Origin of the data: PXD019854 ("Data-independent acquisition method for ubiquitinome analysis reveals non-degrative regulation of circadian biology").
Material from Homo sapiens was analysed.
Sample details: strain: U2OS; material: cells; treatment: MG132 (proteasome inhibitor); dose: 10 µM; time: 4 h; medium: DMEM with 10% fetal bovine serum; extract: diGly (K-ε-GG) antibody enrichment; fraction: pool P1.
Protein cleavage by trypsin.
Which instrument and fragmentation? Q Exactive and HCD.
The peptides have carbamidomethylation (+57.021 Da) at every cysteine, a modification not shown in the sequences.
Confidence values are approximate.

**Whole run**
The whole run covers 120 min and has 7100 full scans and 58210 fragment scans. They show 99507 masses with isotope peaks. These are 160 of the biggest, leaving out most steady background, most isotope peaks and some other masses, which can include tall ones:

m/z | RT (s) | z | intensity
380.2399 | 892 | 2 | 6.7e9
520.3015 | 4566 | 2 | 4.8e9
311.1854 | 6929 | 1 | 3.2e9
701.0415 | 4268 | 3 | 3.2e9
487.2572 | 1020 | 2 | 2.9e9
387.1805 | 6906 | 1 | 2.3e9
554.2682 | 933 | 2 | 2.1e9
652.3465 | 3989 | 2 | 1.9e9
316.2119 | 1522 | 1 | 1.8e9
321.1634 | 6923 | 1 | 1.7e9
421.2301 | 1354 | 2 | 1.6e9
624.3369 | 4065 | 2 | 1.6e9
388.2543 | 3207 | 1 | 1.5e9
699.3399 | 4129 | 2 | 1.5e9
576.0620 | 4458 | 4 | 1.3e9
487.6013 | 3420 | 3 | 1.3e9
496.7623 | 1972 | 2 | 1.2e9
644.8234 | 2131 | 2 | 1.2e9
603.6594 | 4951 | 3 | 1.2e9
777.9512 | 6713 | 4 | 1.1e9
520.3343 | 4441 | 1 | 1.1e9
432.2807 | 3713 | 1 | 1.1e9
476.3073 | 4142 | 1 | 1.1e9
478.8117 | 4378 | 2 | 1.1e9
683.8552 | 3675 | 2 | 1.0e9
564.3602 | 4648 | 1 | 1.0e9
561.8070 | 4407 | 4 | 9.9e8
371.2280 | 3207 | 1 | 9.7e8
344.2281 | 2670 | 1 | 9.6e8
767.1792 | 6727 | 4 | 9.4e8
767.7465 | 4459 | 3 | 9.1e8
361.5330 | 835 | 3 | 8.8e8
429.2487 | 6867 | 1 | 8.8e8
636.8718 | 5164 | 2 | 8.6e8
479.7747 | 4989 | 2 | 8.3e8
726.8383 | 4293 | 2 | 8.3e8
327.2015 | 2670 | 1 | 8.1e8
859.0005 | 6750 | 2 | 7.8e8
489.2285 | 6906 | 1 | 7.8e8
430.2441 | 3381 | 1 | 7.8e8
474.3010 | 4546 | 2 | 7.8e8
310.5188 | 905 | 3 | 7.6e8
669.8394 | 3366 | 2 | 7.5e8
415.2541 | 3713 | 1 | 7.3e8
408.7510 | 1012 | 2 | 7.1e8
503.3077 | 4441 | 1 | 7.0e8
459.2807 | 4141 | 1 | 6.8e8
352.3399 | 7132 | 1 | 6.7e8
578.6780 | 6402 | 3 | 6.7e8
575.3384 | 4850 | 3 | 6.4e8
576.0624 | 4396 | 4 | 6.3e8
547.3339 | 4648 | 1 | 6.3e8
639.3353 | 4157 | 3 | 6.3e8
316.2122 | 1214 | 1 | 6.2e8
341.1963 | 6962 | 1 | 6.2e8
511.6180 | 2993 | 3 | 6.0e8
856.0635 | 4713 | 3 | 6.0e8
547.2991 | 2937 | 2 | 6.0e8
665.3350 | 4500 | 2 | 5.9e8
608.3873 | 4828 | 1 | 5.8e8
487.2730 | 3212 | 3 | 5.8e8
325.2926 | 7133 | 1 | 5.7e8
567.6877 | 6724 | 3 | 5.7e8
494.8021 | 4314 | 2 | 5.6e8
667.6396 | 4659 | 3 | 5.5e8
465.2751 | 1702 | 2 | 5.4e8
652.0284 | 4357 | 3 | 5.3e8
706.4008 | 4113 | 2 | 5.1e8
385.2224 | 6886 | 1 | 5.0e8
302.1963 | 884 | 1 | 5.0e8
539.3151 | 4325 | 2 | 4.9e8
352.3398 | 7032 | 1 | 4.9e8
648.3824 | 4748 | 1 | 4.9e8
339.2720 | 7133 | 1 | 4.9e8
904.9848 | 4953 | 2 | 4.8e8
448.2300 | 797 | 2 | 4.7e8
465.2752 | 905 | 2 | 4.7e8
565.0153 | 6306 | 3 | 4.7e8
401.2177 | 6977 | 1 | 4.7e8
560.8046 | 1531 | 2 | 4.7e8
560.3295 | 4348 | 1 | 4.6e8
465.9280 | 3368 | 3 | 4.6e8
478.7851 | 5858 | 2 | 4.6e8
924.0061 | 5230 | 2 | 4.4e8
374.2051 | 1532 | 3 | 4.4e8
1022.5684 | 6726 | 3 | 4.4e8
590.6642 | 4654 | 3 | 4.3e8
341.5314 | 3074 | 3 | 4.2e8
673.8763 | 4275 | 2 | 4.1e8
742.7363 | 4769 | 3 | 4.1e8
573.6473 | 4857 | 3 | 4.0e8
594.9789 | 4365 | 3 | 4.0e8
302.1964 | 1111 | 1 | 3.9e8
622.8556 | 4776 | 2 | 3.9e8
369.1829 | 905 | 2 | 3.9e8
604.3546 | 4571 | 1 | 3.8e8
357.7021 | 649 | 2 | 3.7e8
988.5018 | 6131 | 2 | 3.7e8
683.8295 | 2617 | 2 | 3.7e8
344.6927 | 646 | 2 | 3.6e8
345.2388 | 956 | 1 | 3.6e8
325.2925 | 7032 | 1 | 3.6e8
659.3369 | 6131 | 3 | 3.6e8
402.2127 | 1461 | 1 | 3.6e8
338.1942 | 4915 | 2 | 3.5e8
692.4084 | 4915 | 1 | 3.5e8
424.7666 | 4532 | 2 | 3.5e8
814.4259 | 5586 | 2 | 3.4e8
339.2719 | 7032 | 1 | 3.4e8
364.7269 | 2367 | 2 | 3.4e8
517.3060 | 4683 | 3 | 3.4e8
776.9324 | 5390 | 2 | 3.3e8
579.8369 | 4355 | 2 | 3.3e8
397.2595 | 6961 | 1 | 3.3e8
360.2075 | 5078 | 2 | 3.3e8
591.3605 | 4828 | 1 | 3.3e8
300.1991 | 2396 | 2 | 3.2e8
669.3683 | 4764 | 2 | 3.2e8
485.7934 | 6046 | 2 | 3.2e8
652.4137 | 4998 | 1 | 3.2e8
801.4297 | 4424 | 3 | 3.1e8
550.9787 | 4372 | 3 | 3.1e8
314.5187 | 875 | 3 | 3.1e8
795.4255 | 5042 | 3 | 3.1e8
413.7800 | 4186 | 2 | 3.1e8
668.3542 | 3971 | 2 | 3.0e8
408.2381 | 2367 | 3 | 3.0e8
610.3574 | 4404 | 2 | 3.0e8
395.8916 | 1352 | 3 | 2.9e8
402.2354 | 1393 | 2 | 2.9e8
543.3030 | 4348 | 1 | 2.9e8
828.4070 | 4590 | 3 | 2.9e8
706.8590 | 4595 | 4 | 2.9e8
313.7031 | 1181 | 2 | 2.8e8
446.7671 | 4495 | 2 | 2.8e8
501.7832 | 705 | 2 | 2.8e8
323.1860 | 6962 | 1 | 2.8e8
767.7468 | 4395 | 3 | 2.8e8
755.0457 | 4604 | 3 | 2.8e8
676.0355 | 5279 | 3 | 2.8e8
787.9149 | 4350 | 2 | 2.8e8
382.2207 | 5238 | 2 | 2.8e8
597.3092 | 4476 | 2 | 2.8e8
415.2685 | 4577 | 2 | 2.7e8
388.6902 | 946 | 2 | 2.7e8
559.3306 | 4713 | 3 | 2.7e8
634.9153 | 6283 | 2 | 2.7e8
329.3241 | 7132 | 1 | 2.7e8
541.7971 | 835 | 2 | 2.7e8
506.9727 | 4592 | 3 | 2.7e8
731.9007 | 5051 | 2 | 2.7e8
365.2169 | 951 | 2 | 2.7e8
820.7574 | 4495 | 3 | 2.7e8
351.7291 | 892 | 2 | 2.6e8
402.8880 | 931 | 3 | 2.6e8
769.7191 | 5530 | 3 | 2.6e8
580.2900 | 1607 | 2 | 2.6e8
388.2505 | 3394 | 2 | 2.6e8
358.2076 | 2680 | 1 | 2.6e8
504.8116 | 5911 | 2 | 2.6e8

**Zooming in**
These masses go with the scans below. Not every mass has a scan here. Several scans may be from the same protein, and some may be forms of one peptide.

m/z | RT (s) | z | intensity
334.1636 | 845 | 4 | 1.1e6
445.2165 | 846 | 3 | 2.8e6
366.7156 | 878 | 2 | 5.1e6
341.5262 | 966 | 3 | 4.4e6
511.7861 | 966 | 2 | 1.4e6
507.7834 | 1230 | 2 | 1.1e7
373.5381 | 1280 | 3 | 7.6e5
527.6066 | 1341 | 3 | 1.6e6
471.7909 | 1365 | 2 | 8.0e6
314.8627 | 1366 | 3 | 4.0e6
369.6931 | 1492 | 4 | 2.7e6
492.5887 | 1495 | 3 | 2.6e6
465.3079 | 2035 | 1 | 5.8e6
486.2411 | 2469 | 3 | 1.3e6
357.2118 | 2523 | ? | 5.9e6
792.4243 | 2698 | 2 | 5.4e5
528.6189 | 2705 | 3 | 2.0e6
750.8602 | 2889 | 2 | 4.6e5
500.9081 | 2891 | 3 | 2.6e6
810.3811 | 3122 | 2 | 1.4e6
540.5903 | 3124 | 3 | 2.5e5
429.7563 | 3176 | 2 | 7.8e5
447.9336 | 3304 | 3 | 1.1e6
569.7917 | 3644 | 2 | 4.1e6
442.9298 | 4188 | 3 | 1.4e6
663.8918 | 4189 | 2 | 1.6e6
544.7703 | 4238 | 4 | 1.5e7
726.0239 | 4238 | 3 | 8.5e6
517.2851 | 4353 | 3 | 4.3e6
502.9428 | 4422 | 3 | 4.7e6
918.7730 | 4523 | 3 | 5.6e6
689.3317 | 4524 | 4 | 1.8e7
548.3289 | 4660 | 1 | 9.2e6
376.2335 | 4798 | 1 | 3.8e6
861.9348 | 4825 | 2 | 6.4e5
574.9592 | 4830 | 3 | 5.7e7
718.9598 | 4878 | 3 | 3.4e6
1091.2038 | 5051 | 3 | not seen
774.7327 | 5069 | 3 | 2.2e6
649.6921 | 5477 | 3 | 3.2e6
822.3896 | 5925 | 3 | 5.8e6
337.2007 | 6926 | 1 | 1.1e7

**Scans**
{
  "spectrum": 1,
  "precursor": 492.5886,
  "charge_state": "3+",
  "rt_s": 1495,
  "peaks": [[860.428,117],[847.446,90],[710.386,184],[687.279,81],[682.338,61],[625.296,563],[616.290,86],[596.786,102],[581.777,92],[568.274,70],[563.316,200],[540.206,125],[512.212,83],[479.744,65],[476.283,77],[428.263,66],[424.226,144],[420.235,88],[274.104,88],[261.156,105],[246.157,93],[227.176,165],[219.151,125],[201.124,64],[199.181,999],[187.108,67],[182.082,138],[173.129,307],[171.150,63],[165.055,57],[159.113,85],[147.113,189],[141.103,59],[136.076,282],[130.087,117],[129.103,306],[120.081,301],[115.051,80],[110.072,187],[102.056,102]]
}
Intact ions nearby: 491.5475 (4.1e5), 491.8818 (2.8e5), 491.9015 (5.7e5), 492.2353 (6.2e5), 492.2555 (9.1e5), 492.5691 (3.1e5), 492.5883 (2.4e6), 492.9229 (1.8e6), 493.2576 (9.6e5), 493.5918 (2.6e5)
Peak identities: a2 199.181, y10 2+ 625.296, IS-CO internal 173.129, y1-H2O 129.103, F immonium 120.081, y4 563.316, y1 147.113, H immonium 110.072, y5 710.386, b2 227.176, y6 2+ 424.226, y1-NH3 130.087, E immonium 102.056, y9 2+ 581.777, y6 847.446, SGE internal 274.104, y10-H2O 2+ 616.290, y3 476.283, y7-H2O 2+ 479.744, IS internal 201.124
Assignment: LISGEEHFSSK[GG]K
Confidence: secure

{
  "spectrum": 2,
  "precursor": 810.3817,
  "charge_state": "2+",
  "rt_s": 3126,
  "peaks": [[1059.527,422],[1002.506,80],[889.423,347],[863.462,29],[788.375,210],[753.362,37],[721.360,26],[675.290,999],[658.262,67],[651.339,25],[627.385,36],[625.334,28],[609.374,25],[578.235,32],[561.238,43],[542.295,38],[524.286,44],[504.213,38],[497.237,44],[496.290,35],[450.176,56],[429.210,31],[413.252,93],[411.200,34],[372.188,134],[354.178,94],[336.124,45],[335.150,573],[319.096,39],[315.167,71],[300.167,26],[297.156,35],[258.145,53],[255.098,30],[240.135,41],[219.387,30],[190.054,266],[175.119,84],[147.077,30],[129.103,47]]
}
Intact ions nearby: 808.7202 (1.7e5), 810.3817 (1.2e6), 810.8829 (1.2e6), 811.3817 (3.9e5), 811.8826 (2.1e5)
Peak identities: y5 675.290, y2 335.150, y9 1059.527, y7 889.423, b1 190.054, y6 788.375, EK[GG] internal 372.188, EK[GG]-H2O internal 354.178, K[GG]GL internal 413.252, y1 175.119, y8 1002.506, y5-NH3 658.262, y3 450.176, b3-CH4SO 497.237, b3 561.238, b2 319.096, EK[GG]GL internal 542.295, EK[GG]G-H2O internal 411.200, y4 578.235, EK[GG]G internal 429.210, b2-CH4SO 255.098, K[GG]G internal 300.167, y10 2+ 651.339
Assignment: [Acetyl]-M[Oxidation]EK[GG]GLTLPQDCR
Confidence: secure

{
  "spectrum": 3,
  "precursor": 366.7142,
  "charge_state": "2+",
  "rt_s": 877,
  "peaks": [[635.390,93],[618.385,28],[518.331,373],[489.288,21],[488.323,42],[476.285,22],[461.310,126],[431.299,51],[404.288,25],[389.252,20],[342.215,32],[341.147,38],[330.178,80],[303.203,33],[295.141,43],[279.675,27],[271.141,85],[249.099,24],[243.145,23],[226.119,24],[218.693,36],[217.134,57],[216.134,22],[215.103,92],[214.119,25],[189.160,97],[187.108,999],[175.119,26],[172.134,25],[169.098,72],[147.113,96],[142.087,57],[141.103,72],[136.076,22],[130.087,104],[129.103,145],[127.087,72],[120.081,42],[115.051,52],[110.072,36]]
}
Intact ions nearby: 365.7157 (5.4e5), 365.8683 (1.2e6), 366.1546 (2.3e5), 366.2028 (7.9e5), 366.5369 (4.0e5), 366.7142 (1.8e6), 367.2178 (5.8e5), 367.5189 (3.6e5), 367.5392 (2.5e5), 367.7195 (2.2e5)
Peak identities: nothing assigned
Assignment: not identified

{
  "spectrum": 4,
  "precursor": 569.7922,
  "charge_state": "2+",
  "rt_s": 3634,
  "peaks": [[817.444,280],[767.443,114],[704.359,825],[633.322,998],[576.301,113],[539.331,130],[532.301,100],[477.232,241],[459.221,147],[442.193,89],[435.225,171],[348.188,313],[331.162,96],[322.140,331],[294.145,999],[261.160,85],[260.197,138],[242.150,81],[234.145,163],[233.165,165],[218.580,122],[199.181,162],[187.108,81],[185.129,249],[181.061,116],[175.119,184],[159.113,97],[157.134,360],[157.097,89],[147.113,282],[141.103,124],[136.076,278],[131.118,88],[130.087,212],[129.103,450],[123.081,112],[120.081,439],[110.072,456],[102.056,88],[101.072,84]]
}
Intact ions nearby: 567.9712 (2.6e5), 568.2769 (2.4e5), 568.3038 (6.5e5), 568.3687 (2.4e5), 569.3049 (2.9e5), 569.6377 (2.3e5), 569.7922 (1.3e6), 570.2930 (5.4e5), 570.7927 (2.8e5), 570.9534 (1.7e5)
Peak identities: nothing assigned
Assignment: unidentified

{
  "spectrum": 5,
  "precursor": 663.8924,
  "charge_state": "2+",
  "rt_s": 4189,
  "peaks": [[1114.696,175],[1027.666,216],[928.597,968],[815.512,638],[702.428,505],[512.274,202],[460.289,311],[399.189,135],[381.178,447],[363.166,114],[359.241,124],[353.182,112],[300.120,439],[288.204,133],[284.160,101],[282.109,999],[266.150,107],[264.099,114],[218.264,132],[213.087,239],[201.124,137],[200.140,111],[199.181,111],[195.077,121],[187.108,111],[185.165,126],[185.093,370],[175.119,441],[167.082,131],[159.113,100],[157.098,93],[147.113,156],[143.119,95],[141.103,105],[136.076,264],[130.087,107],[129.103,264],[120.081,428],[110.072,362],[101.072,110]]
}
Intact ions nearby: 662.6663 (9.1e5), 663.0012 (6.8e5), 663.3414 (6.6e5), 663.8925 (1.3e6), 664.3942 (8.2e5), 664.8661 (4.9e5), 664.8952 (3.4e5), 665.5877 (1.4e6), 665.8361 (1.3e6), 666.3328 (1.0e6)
Peak identities: b3-H2O 282.109, y7 928.597, y6 815.512, y5 702.428, b4-H2O 381.178, y1 175.119, b3 300.120, a2 185.093, y4 460.289, b2 213.087, y8 1027.666, b5 512.274, y9 1114.696, b4 399.189, y2 288.204, y3 359.241, b2-H2O 195.077, SV internal 187.108, PSV-H2O internal 266.150, PSV internal 284.160, SV-CO internal 159.113
Assignment: DPSVLIK[GG]TAIR
Confidence: secure

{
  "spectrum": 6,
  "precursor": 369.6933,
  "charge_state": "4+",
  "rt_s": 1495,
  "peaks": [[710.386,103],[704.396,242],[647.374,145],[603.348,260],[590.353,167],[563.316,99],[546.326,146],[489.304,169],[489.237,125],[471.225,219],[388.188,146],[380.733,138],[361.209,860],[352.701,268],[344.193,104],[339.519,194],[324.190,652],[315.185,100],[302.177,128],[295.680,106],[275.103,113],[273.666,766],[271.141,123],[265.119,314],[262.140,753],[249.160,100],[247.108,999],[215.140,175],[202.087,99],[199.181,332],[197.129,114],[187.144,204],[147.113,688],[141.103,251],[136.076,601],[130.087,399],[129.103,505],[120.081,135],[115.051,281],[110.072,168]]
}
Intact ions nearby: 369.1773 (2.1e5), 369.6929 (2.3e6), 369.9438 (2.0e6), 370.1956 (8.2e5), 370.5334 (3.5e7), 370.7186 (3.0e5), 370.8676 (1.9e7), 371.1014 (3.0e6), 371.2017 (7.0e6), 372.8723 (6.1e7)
Same neutral mass as scan 1, at another charge and at about the same time. The peaks in common include that scan's y1, y4 and y5.
Peak identities: y1 147.113, y1-H2O 129.103, y1-NH3 130.087, a2 199.181, H immonium 110.072, y9 3+ 388.188, F immonium 120.081, y5 710.386, y4 563.316
Assignment: LISGEEHFSSK[GG]K
Confidence: probable

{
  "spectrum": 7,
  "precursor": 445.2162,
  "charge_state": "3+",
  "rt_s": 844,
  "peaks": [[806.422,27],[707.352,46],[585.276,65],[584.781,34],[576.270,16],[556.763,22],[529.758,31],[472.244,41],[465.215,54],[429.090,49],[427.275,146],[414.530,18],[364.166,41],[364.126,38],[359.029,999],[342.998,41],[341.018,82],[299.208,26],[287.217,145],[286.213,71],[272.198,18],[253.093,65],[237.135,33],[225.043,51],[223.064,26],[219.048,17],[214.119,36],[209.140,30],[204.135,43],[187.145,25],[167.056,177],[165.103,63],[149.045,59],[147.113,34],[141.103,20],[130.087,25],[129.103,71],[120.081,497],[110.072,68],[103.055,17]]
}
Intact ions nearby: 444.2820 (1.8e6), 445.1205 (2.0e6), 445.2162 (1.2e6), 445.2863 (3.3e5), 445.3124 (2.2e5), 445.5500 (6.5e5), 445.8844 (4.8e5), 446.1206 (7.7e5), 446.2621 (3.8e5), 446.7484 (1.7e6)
Peak identities: F immonium 120.081, y1-H2O 129.103, H immonium 110.072, y9-NH3 2+ 585.276, y4 465.215, y5 707.352, y2 204.135, y3 364.166, y7 2+ 472.244, y1 147.113, y9-H2O 2+ 584.781, y8 2+ 529.758, y6 806.422, y1-NH3 130.087
Assignment: FQDHVK[GG]TCGK
Confidence: secure

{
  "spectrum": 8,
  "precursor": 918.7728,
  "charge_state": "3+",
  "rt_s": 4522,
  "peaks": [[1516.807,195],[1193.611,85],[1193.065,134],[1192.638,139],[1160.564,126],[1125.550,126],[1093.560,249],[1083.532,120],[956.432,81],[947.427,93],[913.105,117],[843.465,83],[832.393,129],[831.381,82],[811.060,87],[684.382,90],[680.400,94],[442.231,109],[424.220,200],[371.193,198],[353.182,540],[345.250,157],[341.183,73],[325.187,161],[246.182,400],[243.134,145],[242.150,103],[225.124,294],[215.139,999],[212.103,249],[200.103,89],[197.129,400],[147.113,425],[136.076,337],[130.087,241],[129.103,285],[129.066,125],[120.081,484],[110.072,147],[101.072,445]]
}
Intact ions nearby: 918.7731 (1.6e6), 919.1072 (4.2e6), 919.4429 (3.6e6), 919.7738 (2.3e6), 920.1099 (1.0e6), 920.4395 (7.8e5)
Peak identities: a2 215.139, b3-H2O 353.182, F immonium 120.081, Q immonium 101.072, y1 147.113, y2 246.182, Y immonium 136.076, b2-H2O 225.124, y1-H2O 129.103, PN internal 212.103, y9 1093.560, y1-NH3 130.087, b4-H2O 424.220, b3 371.193, y13 1516.807, PNI internal 325.187, y3 345.250, H immonium 110.072, b2 243.134, y10 1192.638, y18 2+ 1083.532, p-NH3 3+ 913.105, b4 442.231, IQ internal 242.150, y6 680.400, b16-H2O 2+ 947.427, QA internal 200.103, y7 843.465, b14 2+ 831.381, b16 2+ 956.432
Assignment: EIQAM[Oxidation]SQCHHPNIVSYYTSFVVK
Confidence: secure

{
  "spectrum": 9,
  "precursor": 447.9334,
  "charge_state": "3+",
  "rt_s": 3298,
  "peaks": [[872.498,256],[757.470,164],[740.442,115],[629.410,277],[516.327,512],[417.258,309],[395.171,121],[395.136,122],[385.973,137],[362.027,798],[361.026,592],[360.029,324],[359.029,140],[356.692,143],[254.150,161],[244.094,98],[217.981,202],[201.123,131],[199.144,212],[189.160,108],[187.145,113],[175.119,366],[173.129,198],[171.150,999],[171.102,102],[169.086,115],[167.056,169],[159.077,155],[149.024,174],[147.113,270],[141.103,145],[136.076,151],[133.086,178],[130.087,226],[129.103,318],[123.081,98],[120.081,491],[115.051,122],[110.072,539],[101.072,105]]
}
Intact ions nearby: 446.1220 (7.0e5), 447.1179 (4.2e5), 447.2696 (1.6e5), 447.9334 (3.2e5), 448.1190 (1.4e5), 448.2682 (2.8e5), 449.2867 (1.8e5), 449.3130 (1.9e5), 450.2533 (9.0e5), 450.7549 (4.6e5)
Peak identities: a2 171.150, y3 516.327, y1 175.119, y2 417.258, y4 629.410, y6 872.498, b2 199.144, y5 757.470, y5-NH3 740.442, Q immonium 101.072
Assignment: VVGTIDQLVK[GG]R
Confidence: secure

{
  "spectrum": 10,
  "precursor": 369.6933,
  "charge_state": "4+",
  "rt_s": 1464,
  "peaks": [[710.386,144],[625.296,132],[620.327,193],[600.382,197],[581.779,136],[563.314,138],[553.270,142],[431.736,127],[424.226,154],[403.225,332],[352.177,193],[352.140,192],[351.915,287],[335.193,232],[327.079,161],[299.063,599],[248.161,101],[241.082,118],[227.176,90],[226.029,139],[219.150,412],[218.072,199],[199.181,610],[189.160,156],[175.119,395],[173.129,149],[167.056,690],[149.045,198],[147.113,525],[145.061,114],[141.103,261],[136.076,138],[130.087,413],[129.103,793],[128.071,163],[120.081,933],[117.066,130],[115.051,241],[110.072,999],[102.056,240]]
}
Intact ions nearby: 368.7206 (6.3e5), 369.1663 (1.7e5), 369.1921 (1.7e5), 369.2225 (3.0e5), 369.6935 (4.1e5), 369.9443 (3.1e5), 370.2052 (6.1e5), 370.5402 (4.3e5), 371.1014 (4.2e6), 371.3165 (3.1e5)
Same precursor as scan 6. Recurring here: scan 6's y1, y4 and y5.
Peak identities: H immonium 110.072, F immonium 120.081, y1-H2O 129.103, a2 199.181, y1 147.113, y1-NH3 130.087, E immonium 102.056, y6 2+ 424.226, y5 710.386, y8 2+ 553.270, y4 563.314, y9 2+ 581.779, y10 2+ 625.296, b2 227.176
Assignment: LISGEEHFSSK[GG]K
Confidence: secure

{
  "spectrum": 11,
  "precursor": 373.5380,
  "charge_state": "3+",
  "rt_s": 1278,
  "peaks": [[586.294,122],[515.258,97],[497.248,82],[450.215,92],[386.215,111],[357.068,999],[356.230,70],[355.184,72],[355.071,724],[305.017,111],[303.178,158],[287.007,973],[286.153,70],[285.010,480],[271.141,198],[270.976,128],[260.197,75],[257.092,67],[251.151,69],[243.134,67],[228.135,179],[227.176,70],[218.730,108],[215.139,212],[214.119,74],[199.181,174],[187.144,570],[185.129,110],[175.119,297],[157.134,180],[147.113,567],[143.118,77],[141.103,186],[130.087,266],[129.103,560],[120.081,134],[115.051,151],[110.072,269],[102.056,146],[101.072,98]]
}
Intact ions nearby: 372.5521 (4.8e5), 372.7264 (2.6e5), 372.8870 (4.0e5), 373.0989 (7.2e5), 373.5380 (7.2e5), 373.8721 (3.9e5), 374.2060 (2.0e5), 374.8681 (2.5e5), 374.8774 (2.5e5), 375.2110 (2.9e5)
Peak identities: y1 175.119, y2 303.178, E immonium 102.056, y5-CH4SO 586.294, y3-CH4SO 386.215, Q immonium 101.072, y4-CH4SO 515.258, y3 450.215, b2 356.230, y2-NH3 286.153
Assignment: LK[GG]LAEM[Oxidation]QR
Confidence: uncertain

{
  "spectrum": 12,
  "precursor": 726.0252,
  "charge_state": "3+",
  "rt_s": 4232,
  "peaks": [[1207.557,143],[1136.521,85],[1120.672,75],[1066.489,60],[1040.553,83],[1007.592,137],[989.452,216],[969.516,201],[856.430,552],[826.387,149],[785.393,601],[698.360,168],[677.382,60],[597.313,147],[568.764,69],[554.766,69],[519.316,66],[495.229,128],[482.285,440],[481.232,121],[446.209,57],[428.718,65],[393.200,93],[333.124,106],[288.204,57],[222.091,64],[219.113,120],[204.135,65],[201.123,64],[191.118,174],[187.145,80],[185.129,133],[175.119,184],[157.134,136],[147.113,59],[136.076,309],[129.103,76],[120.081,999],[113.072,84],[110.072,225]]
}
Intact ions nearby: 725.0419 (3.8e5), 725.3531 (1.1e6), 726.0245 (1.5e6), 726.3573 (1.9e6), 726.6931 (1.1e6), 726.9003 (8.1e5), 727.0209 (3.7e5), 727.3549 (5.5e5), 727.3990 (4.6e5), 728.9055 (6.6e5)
Peak identities: F immonium 120.081, y7 785.393, y8 856.430, y4 482.285, Y immonium 136.076, H immonium 110.072, b9 989.452, y9 969.516, y1 175.119, a2 191.118, y6 698.360, b8 826.387, y5 597.313, b11 1207.557, AL-CO internal 157.134, AL internal 185.129, b9 2+ 495.229, b2 219.113, y7 2+ 393.200, b10 1136.521, y10 1040.553, b10 2+ 568.764, y8 2+ 428.718, y2 288.204
Assignment: AFSPHSQAYFALASTDGHLR
Confidence: secure

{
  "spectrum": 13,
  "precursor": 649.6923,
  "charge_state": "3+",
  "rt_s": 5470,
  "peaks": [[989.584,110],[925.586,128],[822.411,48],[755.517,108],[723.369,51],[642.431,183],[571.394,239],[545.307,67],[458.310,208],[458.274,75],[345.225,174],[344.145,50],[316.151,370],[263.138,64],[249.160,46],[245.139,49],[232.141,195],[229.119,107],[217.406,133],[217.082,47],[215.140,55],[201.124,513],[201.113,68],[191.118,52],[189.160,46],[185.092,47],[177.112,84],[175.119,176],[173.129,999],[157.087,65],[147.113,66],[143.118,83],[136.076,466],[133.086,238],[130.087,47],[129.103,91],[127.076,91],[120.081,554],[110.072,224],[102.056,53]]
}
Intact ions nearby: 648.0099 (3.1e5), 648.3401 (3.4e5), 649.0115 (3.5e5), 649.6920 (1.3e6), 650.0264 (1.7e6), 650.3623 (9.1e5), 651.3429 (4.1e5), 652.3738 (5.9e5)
Peak identities: a2 173.129, b2 201.124, b3 316.151, y5 571.394, y4 458.310, y2 232.141, y6 642.431, y1 175.119, y3 345.225, y9-CH4SO 925.586, y9 989.584, y7 755.517, LD internal 229.119, DID internal 344.145, DT internal 217.082
Assignment: SLDIDTAK[GG]SM[Oxidation]LALLLGR
Confidence: secure

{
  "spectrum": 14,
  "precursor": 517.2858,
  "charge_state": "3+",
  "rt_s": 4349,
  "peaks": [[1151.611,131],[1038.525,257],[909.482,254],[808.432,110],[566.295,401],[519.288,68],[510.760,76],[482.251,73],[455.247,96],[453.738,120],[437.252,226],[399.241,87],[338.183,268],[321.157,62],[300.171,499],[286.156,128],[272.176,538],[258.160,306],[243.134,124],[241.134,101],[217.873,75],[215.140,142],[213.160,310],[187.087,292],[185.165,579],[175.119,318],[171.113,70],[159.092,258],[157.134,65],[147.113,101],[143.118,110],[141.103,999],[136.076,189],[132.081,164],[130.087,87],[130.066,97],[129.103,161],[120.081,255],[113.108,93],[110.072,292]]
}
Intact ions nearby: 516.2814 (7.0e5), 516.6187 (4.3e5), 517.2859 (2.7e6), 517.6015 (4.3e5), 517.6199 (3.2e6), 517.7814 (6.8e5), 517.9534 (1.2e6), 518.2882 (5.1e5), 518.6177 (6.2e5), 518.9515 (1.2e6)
Peak identities: VL-CO internal 185.165, a2 272.176, b2 300.171, y4 566.295, y1 175.119, VL internal 213.160, WV-CO internal 258.160, y2 338.183, W immonium 159.092, y7 1038.525, y6 909.482, y3 437.252, Y immonium 136.076, LE-CO internal 215.140, y8 1151.611, WV internal 286.156, LE internal 243.134, y5 808.432, y6 2+ 455.247, b3 399.241, y7-H2O 2+ 510.760, y2-NH3 321.157
Assignment: LWVLETK[GG]EVYR
Confidence: secure

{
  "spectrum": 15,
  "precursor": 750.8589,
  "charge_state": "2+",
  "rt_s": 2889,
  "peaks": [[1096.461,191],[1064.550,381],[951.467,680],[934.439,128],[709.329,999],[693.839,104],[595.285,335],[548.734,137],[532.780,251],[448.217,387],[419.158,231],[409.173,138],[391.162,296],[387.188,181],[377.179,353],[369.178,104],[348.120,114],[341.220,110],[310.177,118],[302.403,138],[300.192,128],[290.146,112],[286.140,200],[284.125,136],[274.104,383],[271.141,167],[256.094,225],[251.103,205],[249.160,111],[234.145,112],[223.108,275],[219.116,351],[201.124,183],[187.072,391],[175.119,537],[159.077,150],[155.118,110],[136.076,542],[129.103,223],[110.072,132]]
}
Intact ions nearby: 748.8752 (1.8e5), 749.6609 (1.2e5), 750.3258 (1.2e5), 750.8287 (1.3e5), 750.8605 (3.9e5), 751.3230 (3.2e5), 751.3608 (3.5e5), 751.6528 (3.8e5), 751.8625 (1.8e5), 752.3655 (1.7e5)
Peak identities: y6 709.329, y7 951.467, Y immonium 136.076, y1 175.119, b2 187.072, y4 448.217, b3 274.104, y8 1064.550, y3 377.179, y5 595.285, SY-CO internal 223.108, y8 2+ 532.780, b4-H2O 419.158, b3-H2O 256.094, SY internal 251.103, a2 159.077, y7-NH3 934.439, y2 290.146
Assignment: ADSYLK[GG]NFASDR
Confidence: secure

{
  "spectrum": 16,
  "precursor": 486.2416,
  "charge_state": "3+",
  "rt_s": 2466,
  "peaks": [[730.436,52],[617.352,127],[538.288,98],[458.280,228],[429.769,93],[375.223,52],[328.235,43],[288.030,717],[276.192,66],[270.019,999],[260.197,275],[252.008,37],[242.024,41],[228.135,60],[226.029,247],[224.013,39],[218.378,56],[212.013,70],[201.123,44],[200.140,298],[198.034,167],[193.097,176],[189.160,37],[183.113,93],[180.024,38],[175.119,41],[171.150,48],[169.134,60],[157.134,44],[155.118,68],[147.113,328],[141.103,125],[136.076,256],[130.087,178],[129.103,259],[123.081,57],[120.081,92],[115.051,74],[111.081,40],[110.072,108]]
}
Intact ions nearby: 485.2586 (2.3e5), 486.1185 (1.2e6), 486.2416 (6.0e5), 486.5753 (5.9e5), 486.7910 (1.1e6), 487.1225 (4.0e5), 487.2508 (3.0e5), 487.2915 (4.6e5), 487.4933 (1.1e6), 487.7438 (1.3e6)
Peak identities: y1 147.113, a2 200.140, y2 260.197, y1-H2O 129.103, Y immonium 136.076, y1-NH3 130.087, y4 538.288, b2 228.135, y3 375.223
Assignment: NLGYNDK[GG]YDLK
Confidence: secure

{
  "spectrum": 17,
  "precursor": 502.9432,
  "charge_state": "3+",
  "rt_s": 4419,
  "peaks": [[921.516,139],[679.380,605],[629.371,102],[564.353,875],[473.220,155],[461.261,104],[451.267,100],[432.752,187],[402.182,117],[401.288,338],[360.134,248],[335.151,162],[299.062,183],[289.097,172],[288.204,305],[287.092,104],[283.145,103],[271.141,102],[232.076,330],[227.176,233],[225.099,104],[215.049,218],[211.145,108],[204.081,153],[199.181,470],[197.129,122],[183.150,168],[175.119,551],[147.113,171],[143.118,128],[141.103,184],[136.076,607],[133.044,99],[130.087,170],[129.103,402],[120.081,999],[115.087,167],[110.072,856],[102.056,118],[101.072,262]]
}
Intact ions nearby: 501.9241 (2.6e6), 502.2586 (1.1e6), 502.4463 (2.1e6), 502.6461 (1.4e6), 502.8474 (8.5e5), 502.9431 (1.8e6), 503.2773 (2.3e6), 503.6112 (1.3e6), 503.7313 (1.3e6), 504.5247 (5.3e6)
Peak identities: y4 564.353, Y immonium 136.076, y5 679.380, y1 175.119, LL-CO internal 199.181, y3 401.288, b2 232.076, y2 288.204, Q immonium 101.072, b3 360.134, LL internal 227.176, CQ internal 289.097, b4 473.220, a2 204.081, y6 921.516, CQL internal 402.182, y6 2+ 461.261, y9-H2O 2+ 629.371, C(cam) immonium 133.044
Assignment: ACQLLK[GG]DYLLR
Confidence: secure

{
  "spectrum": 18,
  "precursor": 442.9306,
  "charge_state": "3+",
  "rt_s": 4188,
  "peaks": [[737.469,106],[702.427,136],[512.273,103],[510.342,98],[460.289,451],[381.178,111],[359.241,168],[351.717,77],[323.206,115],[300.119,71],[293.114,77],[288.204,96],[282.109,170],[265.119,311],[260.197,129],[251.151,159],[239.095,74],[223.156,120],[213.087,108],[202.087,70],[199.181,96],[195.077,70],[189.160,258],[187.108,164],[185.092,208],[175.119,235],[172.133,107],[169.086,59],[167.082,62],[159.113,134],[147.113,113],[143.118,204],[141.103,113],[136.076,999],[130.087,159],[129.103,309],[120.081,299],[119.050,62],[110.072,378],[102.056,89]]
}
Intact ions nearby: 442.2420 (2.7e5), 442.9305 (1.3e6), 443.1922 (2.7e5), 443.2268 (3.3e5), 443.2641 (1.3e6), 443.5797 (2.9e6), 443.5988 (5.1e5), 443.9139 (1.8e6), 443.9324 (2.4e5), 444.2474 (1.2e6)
Same neutral mass as scan 5, at another charge and at about the same time. Shared peaks include scan 5's b2, b3, b5, y1, y2, y3, y4 and y5.
Peak identities: y4 460.289, y1 175.119, a2 185.092, b3-H2O 282.109, y3 359.241, y5 702.427, b4-H2O 381.178, b2 213.087, b5 512.273, y2 288.204, y5 2+ 351.717, b3 300.119, b2-H2O 195.077
Assignment: DPSVLIK[GG]TAIR
Confidence: secure

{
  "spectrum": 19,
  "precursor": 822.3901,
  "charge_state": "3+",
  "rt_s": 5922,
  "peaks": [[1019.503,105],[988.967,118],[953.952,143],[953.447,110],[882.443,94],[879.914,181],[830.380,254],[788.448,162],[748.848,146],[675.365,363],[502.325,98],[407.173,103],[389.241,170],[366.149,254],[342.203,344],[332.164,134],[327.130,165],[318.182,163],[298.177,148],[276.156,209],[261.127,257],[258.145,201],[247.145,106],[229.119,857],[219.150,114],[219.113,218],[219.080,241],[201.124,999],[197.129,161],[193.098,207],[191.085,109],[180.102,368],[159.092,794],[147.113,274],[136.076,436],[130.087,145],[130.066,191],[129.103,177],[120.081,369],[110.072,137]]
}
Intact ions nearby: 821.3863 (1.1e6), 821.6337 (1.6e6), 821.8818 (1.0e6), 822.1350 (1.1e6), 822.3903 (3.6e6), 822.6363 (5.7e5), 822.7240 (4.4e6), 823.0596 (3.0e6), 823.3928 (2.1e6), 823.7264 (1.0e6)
Peak identities: a2 201.124, b2 229.119, Y immonium 136.076, F immonium 120.081, b3 342.203, y1 147.113, LM[Oxidation] internal 261.127, y13 2+ 830.380, M[Oxidation]AF internal 366.149, M[Oxidation]A internal 219.080, AF internal 219.113, y2 276.156, y2-H2O 258.145, y14 2+ 879.914, y1-H2O 129.103, y3 389.241, AFV internal 318.182, y12 2+ 748.848, y1-NH3 130.087, y15 2+ iso1 953.952, H immonium 110.072, LM[Oxidation]A internal 332.164, y16 2+ 988.967, FV-CO internal 219.150, y15 2+ 953.447, M[Oxidation]A-CO internal 191.085, FV internal 247.145, y8 1019.503, y4 502.325, y7 882.443
Assignment: DLLM[Oxidation]AFVYFDQSHCGYLLEK
Confidence: secure

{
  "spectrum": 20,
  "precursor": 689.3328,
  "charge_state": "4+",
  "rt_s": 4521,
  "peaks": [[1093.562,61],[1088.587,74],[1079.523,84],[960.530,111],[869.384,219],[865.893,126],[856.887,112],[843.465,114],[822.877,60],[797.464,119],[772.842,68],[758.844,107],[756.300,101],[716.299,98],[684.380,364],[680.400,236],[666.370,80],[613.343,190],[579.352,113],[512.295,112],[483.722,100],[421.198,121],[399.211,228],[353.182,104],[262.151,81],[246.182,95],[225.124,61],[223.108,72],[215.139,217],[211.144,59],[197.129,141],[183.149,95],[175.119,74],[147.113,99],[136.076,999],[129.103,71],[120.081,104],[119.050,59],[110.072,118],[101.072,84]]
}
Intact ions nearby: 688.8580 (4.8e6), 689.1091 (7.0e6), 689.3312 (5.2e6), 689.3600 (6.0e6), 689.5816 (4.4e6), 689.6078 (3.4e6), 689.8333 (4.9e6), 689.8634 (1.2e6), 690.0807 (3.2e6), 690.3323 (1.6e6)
The same neutral mass as scan 8, in a different charge state and at about the same time. Shared peaks include that scan's y1, y2, y6, y7 and y9.
Peak identities: Y immonium 136.076, y6 680.400, a2 215.139, b15-H2O 2+ 865.893, H immonium 110.072, y7 843.465, y5 579.352, b3-H2O 353.182, F immonium 120.081, y1 147.113, b12-H2O 2+ 716.299, y2 246.182, Q immonium 101.072, y1-H2O 129.103, b13-H2O 2+ 772.842, b2-H2O 225.124, y9 1093.562, b14-NH3 2+ 822.877
Assignment: EIQAM[Oxidation]SQCHHPNIVSYYTSFVVK
Confidence: probable

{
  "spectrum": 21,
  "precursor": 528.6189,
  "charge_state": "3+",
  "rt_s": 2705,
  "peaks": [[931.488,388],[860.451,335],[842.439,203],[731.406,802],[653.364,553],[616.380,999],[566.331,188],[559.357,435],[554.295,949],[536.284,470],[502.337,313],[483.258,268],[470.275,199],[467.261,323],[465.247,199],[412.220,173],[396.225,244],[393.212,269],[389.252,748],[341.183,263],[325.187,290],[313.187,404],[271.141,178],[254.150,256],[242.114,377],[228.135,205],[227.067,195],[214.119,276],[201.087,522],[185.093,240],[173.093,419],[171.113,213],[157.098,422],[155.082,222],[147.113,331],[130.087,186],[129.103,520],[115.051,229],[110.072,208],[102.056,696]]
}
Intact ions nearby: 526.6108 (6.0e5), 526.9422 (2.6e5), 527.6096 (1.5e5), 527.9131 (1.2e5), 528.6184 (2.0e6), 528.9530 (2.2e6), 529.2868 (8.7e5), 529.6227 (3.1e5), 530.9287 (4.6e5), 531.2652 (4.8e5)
Peak identities: y5 616.380, b7 554.295, y6 731.406, y2 389.252, E immonium 102.056, b8 653.364, AE internal 201.087, y1-H2O 129.103, b7-H2O 536.284, y4 559.357, a2 157.098, AE-CO internal 173.093, a4 313.187, y8 931.488, b3 242.114, y7 860.451, y1 147.113, y14 3+ 467.261, y3 502.337, PGVA internal 325.187, a3 214.119, b6 483.258, b4 341.183, PGV internal 254.150, PGVAA internal 396.225, b2 185.093, GG internal 115.051, PG internal 155.082, VA internal 171.113, GVA internal 228.135, y7-H2O 842.439, b6-H2O 465.247, GGLK[GG] internal 470.275, y1-NH3 130.087, b5 412.220
Assignment: SPGVAAAVAEDGGLK[GG]K
Confidence: secure

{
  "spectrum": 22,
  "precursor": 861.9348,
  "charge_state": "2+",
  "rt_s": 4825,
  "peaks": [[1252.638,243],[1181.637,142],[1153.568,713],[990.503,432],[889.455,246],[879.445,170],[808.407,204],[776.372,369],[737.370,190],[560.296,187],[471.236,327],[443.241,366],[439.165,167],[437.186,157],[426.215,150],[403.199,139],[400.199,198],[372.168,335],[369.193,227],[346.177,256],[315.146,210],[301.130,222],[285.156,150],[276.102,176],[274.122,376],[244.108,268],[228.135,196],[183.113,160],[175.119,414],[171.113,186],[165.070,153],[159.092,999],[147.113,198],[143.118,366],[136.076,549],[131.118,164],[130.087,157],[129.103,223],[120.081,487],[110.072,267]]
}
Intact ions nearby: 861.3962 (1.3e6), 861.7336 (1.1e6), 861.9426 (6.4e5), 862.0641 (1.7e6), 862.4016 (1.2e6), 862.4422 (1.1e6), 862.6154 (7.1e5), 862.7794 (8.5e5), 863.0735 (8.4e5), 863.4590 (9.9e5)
Peak identities: W immonium 159.092, y9 1153.568, Y immonium 136.076, F immonium 120.081, y8 990.503, y1 175.119, y6 776.372, a5 443.241, AV-CO internal 143.118, GWGA internal 372.168, b5 471.236, GW internal 244.108, H immonium 110.072, y7 889.455, y10 1252.638, a2 129.103, GWG internal 301.130, WGA internal 315.146, b4 400.199, GAV internal 228.135, y4 560.296, AV internal 171.113
Assignment: VGWGAVYTLSEFTHR
Confidence: secure

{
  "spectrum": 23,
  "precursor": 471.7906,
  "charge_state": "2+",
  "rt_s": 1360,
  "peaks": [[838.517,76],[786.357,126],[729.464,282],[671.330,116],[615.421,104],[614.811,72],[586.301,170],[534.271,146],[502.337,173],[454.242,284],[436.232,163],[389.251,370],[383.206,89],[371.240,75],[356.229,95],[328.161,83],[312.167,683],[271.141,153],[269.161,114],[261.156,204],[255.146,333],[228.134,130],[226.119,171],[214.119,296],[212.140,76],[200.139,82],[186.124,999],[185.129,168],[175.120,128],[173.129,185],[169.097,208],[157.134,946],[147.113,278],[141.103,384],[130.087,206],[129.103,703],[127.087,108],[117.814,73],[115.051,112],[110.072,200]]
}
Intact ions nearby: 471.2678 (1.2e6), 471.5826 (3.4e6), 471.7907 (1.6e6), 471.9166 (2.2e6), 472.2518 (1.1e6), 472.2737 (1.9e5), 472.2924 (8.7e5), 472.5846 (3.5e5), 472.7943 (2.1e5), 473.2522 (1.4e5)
Peak identities: a2 186.124, y1-H2O 129.103, y2 389.251, b2 214.119, y5 729.464, y1 147.113, y1-NH3 130.087, y3 502.337, y4 615.421, b3 328.161, y2-H2O 371.240
Assignment: NVNLIK[GG]K
Confidence: probable

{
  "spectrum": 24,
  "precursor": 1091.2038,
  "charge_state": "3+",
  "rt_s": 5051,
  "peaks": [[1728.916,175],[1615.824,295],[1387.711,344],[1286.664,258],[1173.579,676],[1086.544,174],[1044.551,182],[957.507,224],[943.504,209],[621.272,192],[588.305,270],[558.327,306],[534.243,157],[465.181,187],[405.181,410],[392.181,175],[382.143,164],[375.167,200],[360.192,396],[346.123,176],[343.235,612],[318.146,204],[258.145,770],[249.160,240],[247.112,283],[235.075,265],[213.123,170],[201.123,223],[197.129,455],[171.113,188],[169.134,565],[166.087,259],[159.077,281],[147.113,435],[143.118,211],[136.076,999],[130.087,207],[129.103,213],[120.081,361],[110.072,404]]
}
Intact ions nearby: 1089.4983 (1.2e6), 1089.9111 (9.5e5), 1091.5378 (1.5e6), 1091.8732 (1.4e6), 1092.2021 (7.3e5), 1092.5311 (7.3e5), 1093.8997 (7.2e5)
Peak identities: Y immonium 136.076, b3 258.145, y9 1173.579, y3 343.235, PV-CO internal 169.134, PV internal 197.129, y1 147.113, b4 405.181, PVY internal 360.192, F immonium 120.081, y11 1387.711, y13 1615.824, VM[Oxidation] internal 247.112, b2 159.077, PVYID internal 588.305, M[Oxidation]S internal 235.075, y10 1286.664, y7 957.507, TV internal 201.123, y1-H2O 129.103, AV-CO internal 143.118, y1-NH3 130.087, b6-H2O 621.272, AV internal 171.113, y17 2+ 1044.551, TDE internal 346.123, YID internal 392.181, y14 1728.916, y8 1086.544, M[Oxidation]SF internal 382.143
Assignment: SAVM[Oxidation]SFTVTDEPVYIDLTLSENK[GG]EEPVK
Confidence: probable

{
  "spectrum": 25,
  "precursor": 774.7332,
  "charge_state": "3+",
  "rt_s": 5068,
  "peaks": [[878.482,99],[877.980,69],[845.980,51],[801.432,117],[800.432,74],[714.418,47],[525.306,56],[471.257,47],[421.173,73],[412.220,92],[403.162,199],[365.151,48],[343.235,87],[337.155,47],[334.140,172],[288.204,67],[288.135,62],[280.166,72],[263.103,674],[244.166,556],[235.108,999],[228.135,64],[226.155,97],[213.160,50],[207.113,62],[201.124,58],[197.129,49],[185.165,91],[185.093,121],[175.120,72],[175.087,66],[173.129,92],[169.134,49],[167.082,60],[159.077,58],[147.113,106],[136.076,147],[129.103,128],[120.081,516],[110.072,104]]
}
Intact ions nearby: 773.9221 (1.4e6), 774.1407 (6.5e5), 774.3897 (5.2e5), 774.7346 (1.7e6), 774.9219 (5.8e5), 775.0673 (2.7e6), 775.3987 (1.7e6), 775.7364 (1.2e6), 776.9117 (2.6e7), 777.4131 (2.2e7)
Peak identities: a2 235.108, b2 263.103, y2 244.166, F immonium 120.081, b4-H2O 403.162, b3 334.140, y1-H2O 129.103, PS internal 185.093, y1 147.113, y14 2+ iso1 878.482, y2-H2O 226.155, SI-CO internal 173.129, PSIN internal 412.220, y3 343.235, b4 421.173, y14 2+ 877.980, IN internal 228.135, PS-H2O internal 167.082, SI internal 201.124, AS internal 159.077, PSINL internal 525.306, y14-CH4SO 2+ 845.980, VP-CO internal 169.134, VP internal 197.129, K[GG]EV internal 471.257, y5 714.418
Assignment: DFASFPSINLQQM[Oxidation]LK[GG]EVPK
Confidence: probable

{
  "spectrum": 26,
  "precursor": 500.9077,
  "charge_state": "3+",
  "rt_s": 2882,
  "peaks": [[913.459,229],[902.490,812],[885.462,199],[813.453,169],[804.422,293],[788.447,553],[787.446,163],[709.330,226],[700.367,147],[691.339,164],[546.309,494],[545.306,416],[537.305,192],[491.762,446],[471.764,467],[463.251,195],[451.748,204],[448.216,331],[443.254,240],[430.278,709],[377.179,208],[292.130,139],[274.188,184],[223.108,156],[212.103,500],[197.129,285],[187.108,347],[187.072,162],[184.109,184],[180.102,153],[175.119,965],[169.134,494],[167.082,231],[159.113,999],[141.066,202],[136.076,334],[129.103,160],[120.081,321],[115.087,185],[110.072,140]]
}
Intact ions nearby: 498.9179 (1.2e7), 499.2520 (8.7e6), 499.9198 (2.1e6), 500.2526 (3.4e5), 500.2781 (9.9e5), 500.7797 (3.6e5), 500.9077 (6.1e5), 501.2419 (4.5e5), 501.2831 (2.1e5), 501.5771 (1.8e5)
The same neutral mass as scan 15, at another charge and at about the same time. Shared peaks include scan 15's b2, y1, y3, y4 and y6.
Peak identities: y1 175.119, Y immonium 136.076, y4 448.216, F immonium 120.081, y6 709.330, y3 377.179, b2 187.072
Assignment: ADSYLK[GG]NFASDR
Confidence: probable

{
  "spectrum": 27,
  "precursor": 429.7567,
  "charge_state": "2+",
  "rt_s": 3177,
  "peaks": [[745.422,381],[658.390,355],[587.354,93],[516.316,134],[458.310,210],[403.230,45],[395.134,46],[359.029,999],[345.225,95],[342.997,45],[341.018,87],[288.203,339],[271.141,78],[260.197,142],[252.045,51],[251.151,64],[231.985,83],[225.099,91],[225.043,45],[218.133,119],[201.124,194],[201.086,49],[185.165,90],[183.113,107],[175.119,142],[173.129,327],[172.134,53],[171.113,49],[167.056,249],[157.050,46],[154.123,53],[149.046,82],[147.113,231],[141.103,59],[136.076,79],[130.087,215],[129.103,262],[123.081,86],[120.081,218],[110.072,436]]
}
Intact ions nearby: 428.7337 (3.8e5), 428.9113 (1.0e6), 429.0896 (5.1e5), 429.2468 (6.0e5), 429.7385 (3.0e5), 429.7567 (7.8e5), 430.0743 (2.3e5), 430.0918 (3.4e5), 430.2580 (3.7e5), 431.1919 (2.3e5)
Peak identities: y7 745.422, y6 658.390, y2 288.203, a2 173.129, y4 458.310, b2 201.124, y1 175.119, b2-H2O 183.113, y3 345.225, y5 587.354
Assignment: LSAELGLR
Confidence: secure

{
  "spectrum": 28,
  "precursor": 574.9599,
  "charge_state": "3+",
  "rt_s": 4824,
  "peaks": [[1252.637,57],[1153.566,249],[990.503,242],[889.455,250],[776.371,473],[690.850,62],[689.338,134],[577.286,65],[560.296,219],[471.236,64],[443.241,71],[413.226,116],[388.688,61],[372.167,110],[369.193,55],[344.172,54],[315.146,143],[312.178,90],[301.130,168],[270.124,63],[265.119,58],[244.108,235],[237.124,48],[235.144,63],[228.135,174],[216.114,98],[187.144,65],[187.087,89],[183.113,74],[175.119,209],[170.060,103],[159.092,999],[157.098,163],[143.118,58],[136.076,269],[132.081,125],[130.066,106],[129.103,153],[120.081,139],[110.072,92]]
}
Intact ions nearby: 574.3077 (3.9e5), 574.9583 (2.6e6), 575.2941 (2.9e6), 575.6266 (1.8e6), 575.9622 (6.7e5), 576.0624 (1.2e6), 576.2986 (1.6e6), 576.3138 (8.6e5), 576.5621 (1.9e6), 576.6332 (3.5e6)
The same neutral mass as scan 22, at another charge and at about the same time. The peaks in common include that scan's b5, y1, y4, y6, y7, y8, y9 and y10.
Peak identities: W immonium 159.092, y6 776.371, Y immonium 136.076, y7 889.455, y9 1153.566, y8 990.503, GW internal 244.108, y4 560.296, y1 175.119, GAV internal 228.135, GWG internal 301.130, b2 157.098, a2 129.103, WGA internal 315.146, F immonium 120.081, y5 689.338, y3 413.226, GWGA internal 372.167, GW-CO internal 216.114, H immonium 110.072, y2 312.178, a5 443.241, y9 2+ 577.286, b5 471.236, y12 2+ 690.850, y6 2+ 388.688, YT internal 265.119, y10 1252.637, YT-CO internal 237.124
Assignment: VGWGAVYTLSEFTHR
Confidence: secure

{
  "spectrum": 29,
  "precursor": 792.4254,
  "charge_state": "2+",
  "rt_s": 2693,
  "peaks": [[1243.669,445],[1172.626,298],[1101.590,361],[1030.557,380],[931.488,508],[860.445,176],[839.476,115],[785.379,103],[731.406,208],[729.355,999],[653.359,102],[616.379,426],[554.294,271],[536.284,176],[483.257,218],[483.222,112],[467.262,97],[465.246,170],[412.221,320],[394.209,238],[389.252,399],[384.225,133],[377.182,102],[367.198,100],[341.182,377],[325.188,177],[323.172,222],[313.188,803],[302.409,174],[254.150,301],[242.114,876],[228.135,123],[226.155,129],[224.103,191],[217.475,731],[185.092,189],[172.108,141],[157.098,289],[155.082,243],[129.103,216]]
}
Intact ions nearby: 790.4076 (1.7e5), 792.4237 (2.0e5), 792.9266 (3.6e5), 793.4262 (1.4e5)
The same neutral mass as scan 21, at another charge and at about the same time. Shared peaks include scan 21's b6, b7, b8, y2, y5, y6, y7 and y8.
Peak identities: b3 242.114, a4 313.188, y8 931.488, y12 1243.669, y5 616.379, y2 389.252, y9 1030.557, b4 341.182, y10 1101.590, b5 412.221, PGV internal 254.150, y11 1172.626, a2 157.098, b7 554.294, PG internal 155.082, b5-H2O 394.209, b4-H2O 323.172, b6 483.257, y1-H2O 129.103, y6 731.406, b3-H2O 224.103, b2 185.092, PGVA internal 325.188, y7 860.445, b7-H2O 536.284, b6-H2O 465.246, a5 384.225, GVA internal 228.135, b8 653.359, PGVAAA internal 467.262
Assignment: SPGVAAAVAEDGGLK[GG]K
Confidence: secure

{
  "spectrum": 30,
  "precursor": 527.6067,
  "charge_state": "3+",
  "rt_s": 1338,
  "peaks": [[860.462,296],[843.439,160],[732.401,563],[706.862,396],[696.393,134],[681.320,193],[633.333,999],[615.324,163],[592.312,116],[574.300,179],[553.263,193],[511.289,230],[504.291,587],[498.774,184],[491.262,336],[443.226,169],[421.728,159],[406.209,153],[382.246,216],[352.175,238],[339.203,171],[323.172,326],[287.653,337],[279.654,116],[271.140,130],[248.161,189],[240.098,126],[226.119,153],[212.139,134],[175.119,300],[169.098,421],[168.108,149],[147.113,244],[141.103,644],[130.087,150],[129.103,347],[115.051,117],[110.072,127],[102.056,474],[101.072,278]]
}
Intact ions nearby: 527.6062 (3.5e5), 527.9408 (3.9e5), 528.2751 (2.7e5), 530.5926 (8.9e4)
Peak identities: y4 633.333, a2 141.103, y3 504.291, y5 732.401, E immonium 102.056, b2 169.098, y11 2+ 706.862, b5 491.262, PPQ internal 323.172, y1 175.119, y6 860.462, Q immonium 101.072, PPQTEQ internal 681.320, PPQTE internal 553.263, b6-H2O 574.300, y4-H2O 615.324, y6-NH3 843.439, y6-H2O 2+ 421.728, PQ internal 226.119, b6 592.312
Assignment: PAPPQTEQVESK[GG]R
Confidence: secure

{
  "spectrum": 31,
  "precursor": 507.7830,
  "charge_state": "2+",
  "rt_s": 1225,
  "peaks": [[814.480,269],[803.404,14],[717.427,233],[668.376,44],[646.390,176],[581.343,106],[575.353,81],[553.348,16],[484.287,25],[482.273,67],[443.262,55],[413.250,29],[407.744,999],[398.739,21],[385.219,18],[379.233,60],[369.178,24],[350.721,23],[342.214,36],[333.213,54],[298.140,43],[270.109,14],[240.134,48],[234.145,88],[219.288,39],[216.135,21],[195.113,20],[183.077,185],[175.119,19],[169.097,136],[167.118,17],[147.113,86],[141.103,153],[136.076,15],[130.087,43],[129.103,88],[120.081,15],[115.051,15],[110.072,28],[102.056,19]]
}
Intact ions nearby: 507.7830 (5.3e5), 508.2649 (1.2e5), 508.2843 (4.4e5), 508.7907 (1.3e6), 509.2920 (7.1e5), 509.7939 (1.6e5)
Peak identities: y7 2+ 407.744, y7 814.480, y6 717.427, b2-H2O 183.077, y5 646.390, AP-CO internal 141.103, AP internal 169.097, PAAK[GG]V internal 581.343, y2 234.145, y1-H2O 129.103, y1 147.113, y4 575.353, PAAK[GG] internal 482.273, y8 2+ 443.262, y3 333.213, APA internal 240.134, PAAK[GG]VS internal 668.376, b3 298.140, y1-NH3 130.087, K[GG]V internal 342.214, AK[GG]V internal 413.250, AAK[GG]V internal 484.287, b4 369.178, y2-H2O 216.135, y7-H2O 2+ 398.739, a1 102.056, AAK[GG] internal 385.219
Assignment: [Acetyl]-SAPAAK[GG]VSK
Confidence: secure

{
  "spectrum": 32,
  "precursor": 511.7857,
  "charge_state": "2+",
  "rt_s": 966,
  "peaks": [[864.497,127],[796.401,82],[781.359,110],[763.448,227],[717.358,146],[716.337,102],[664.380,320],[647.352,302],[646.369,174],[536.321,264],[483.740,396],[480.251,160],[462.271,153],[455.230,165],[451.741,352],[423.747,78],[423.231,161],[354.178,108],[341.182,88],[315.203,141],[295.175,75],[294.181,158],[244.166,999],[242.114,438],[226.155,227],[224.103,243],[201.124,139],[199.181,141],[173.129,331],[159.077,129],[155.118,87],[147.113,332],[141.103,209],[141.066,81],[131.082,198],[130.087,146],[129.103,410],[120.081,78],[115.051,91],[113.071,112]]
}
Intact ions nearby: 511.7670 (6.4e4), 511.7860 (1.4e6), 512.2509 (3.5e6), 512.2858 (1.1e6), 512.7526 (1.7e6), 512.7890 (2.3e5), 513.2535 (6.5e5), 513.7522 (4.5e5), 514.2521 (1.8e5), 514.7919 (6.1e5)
Peak identities: b3-H2O 242.114, y1-H2O 129.103, y1 147.113, y4 664.380, y4-NH3 647.352, y3 536.321, y5 763.448, a2 131.082, y4-H2O 646.369, y2 294.181, y1-NH3 130.087, b2 159.077, y6 864.497, b4-H2O 341.182, b2-H2O 141.066, y6-H2O 2+ 423.747, F immonium 120.081
Assignment: GTTVQK[GG]FK
Confidence: secure

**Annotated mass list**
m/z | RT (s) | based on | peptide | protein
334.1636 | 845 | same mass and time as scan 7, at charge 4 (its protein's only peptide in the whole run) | FQDHVK[GG]TCGK | TRAF2 (rests on one peptide)
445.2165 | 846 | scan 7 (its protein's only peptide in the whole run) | FQDHVK[GG]TCGK | TRAF2 (rests on one peptide)
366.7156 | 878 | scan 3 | unassigned | -
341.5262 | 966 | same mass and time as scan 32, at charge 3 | GTTVQK[GG]FK | DIPK1A
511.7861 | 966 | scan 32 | GTTVQK[GG]FK | DIPK1A
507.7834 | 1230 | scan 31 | [Acetyl]-SAPAAK[GG]VSK | SET
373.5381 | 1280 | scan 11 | LK[GG]LAEM[Oxidation]QR (only a guess) | SUGP2, if the peptide is right
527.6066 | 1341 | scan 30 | PAPPQTEQVESK[GG]R | WDR43
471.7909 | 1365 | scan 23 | NVNLIK[GG]K | WDR43
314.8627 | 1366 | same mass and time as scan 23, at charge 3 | NVNLIK[GG]K | WDR43
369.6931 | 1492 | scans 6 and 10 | LISGEEHFSSK[GG]K | DCUN1D5
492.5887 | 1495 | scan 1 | LISGEEHFSSK[GG]K | DCUN1D5
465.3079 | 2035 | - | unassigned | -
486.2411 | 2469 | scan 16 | NLGYNDK[GG]YDLK | DIPK1A
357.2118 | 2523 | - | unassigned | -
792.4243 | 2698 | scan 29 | SPGVAAAVAEDGGLK[GG]K | DCUN1D5
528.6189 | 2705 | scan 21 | SPGVAAAVAEDGGLK[GG]K | DCUN1D5
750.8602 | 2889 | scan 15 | ADSYLK[GG]NFASDR | NTAQ1
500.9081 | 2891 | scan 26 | ADSYLK[GG]NFASDR | NTAQ1
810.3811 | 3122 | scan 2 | [Acetyl]-M[Oxidation]EK[GG]GLTLPQDCR | CHST3
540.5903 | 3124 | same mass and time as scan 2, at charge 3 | [Acetyl]-M[Oxidation]EK[GG]GLTLPQDCR | CHST3
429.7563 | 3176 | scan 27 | LSAELGLR | CHST3
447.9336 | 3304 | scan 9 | VVGTIDQLVK[GG]R | SUGP2
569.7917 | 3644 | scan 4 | unassigned | -
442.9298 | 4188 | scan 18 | DPSVLIK[GG]TAIR | CCAR1
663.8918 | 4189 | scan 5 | DPSVLIK[GG]TAIR | CCAR1
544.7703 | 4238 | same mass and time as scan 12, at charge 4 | AFSPHSQAYFALASTDGHLR | WDR43
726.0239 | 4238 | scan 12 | AFSPHSQAYFALASTDGHLR | WDR43
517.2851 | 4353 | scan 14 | LWVLETK[GG]EVYR | WDR43
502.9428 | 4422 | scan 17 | ACQLLK[GG]DYLLR | DIPK1A
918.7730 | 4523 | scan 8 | EIQAM[Oxidation]SQCHHPNIVSYYTSFVVK | OXSR1
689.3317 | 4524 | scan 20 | EIQAM[Oxidation]SQCHHPNIVSYYTSFVVK | OXSR1
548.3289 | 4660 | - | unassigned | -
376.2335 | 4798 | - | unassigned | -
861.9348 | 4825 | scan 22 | VGWGAVYTLSEFTHR | NTAQ1
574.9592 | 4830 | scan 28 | VGWGAVYTLSEFTHR | NTAQ1
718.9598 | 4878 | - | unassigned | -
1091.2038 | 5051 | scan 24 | SAVM[Oxidation]SFTVTDEPVYIDLTLSENK[GG]EEPVK | WDR43
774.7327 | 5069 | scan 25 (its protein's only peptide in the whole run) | DFASFPSINLQQM[Oxidation]LK[GG]EVPK | POGLUT3 (rests on one peptide)
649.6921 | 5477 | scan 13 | SLDIDTAK[GG]SM[Oxidation]LALLLGR | DCUN1D5
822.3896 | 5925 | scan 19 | DLLM[Oxidation]AFVYFDQSHCGYLLEK | CCAR1
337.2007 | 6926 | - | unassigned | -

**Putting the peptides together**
- Scans 1, 6, 10, 13, 21 and 29: 3 peptides of DCN1-like protein 5 (DCUN1D5, Q9BTE7). These scans cover residues 9-24, 39-50 and 156-172 of its 237 residues.
- Scans 2 and 27: 2 peptides of Carbohydrate sulfotransferase 3 (CHST3, Q7LGC8). These scans cover residues 1-12 and 350-357 of its 479 residues.
- Scans 5, 18 and 19: 2 peptides of Cell division cycle and apoptosis regulator protein 1 (CCAR1, Q8IX12). These scans cover residues 516-526 and 924-943 of its 1150 residues.
- Scans 12, 14, 23, 24 and 30: 5 peptides of WD repeat-containing protein 43 (WDR43, Q15061). These scans cover residues 20-39, 192-202, 259-286, 417-429 and 486-492 of its 677 residues.
- Scans 15, 22, 26 and 28: 2 peptides of Protein N-terminal glutamine amidohydrolase (NTAQ1, Q96HA8). These scans cover residues 135-146 and 185-199 of its 205 residues.
- Scans 16, 17 and 32: 3 peptides of Divergent protein kinase domain 1A (DIPK1A, Q5T7M9). These scans cover residues 143-150, 299-309 and 366-376 of its 428 residues.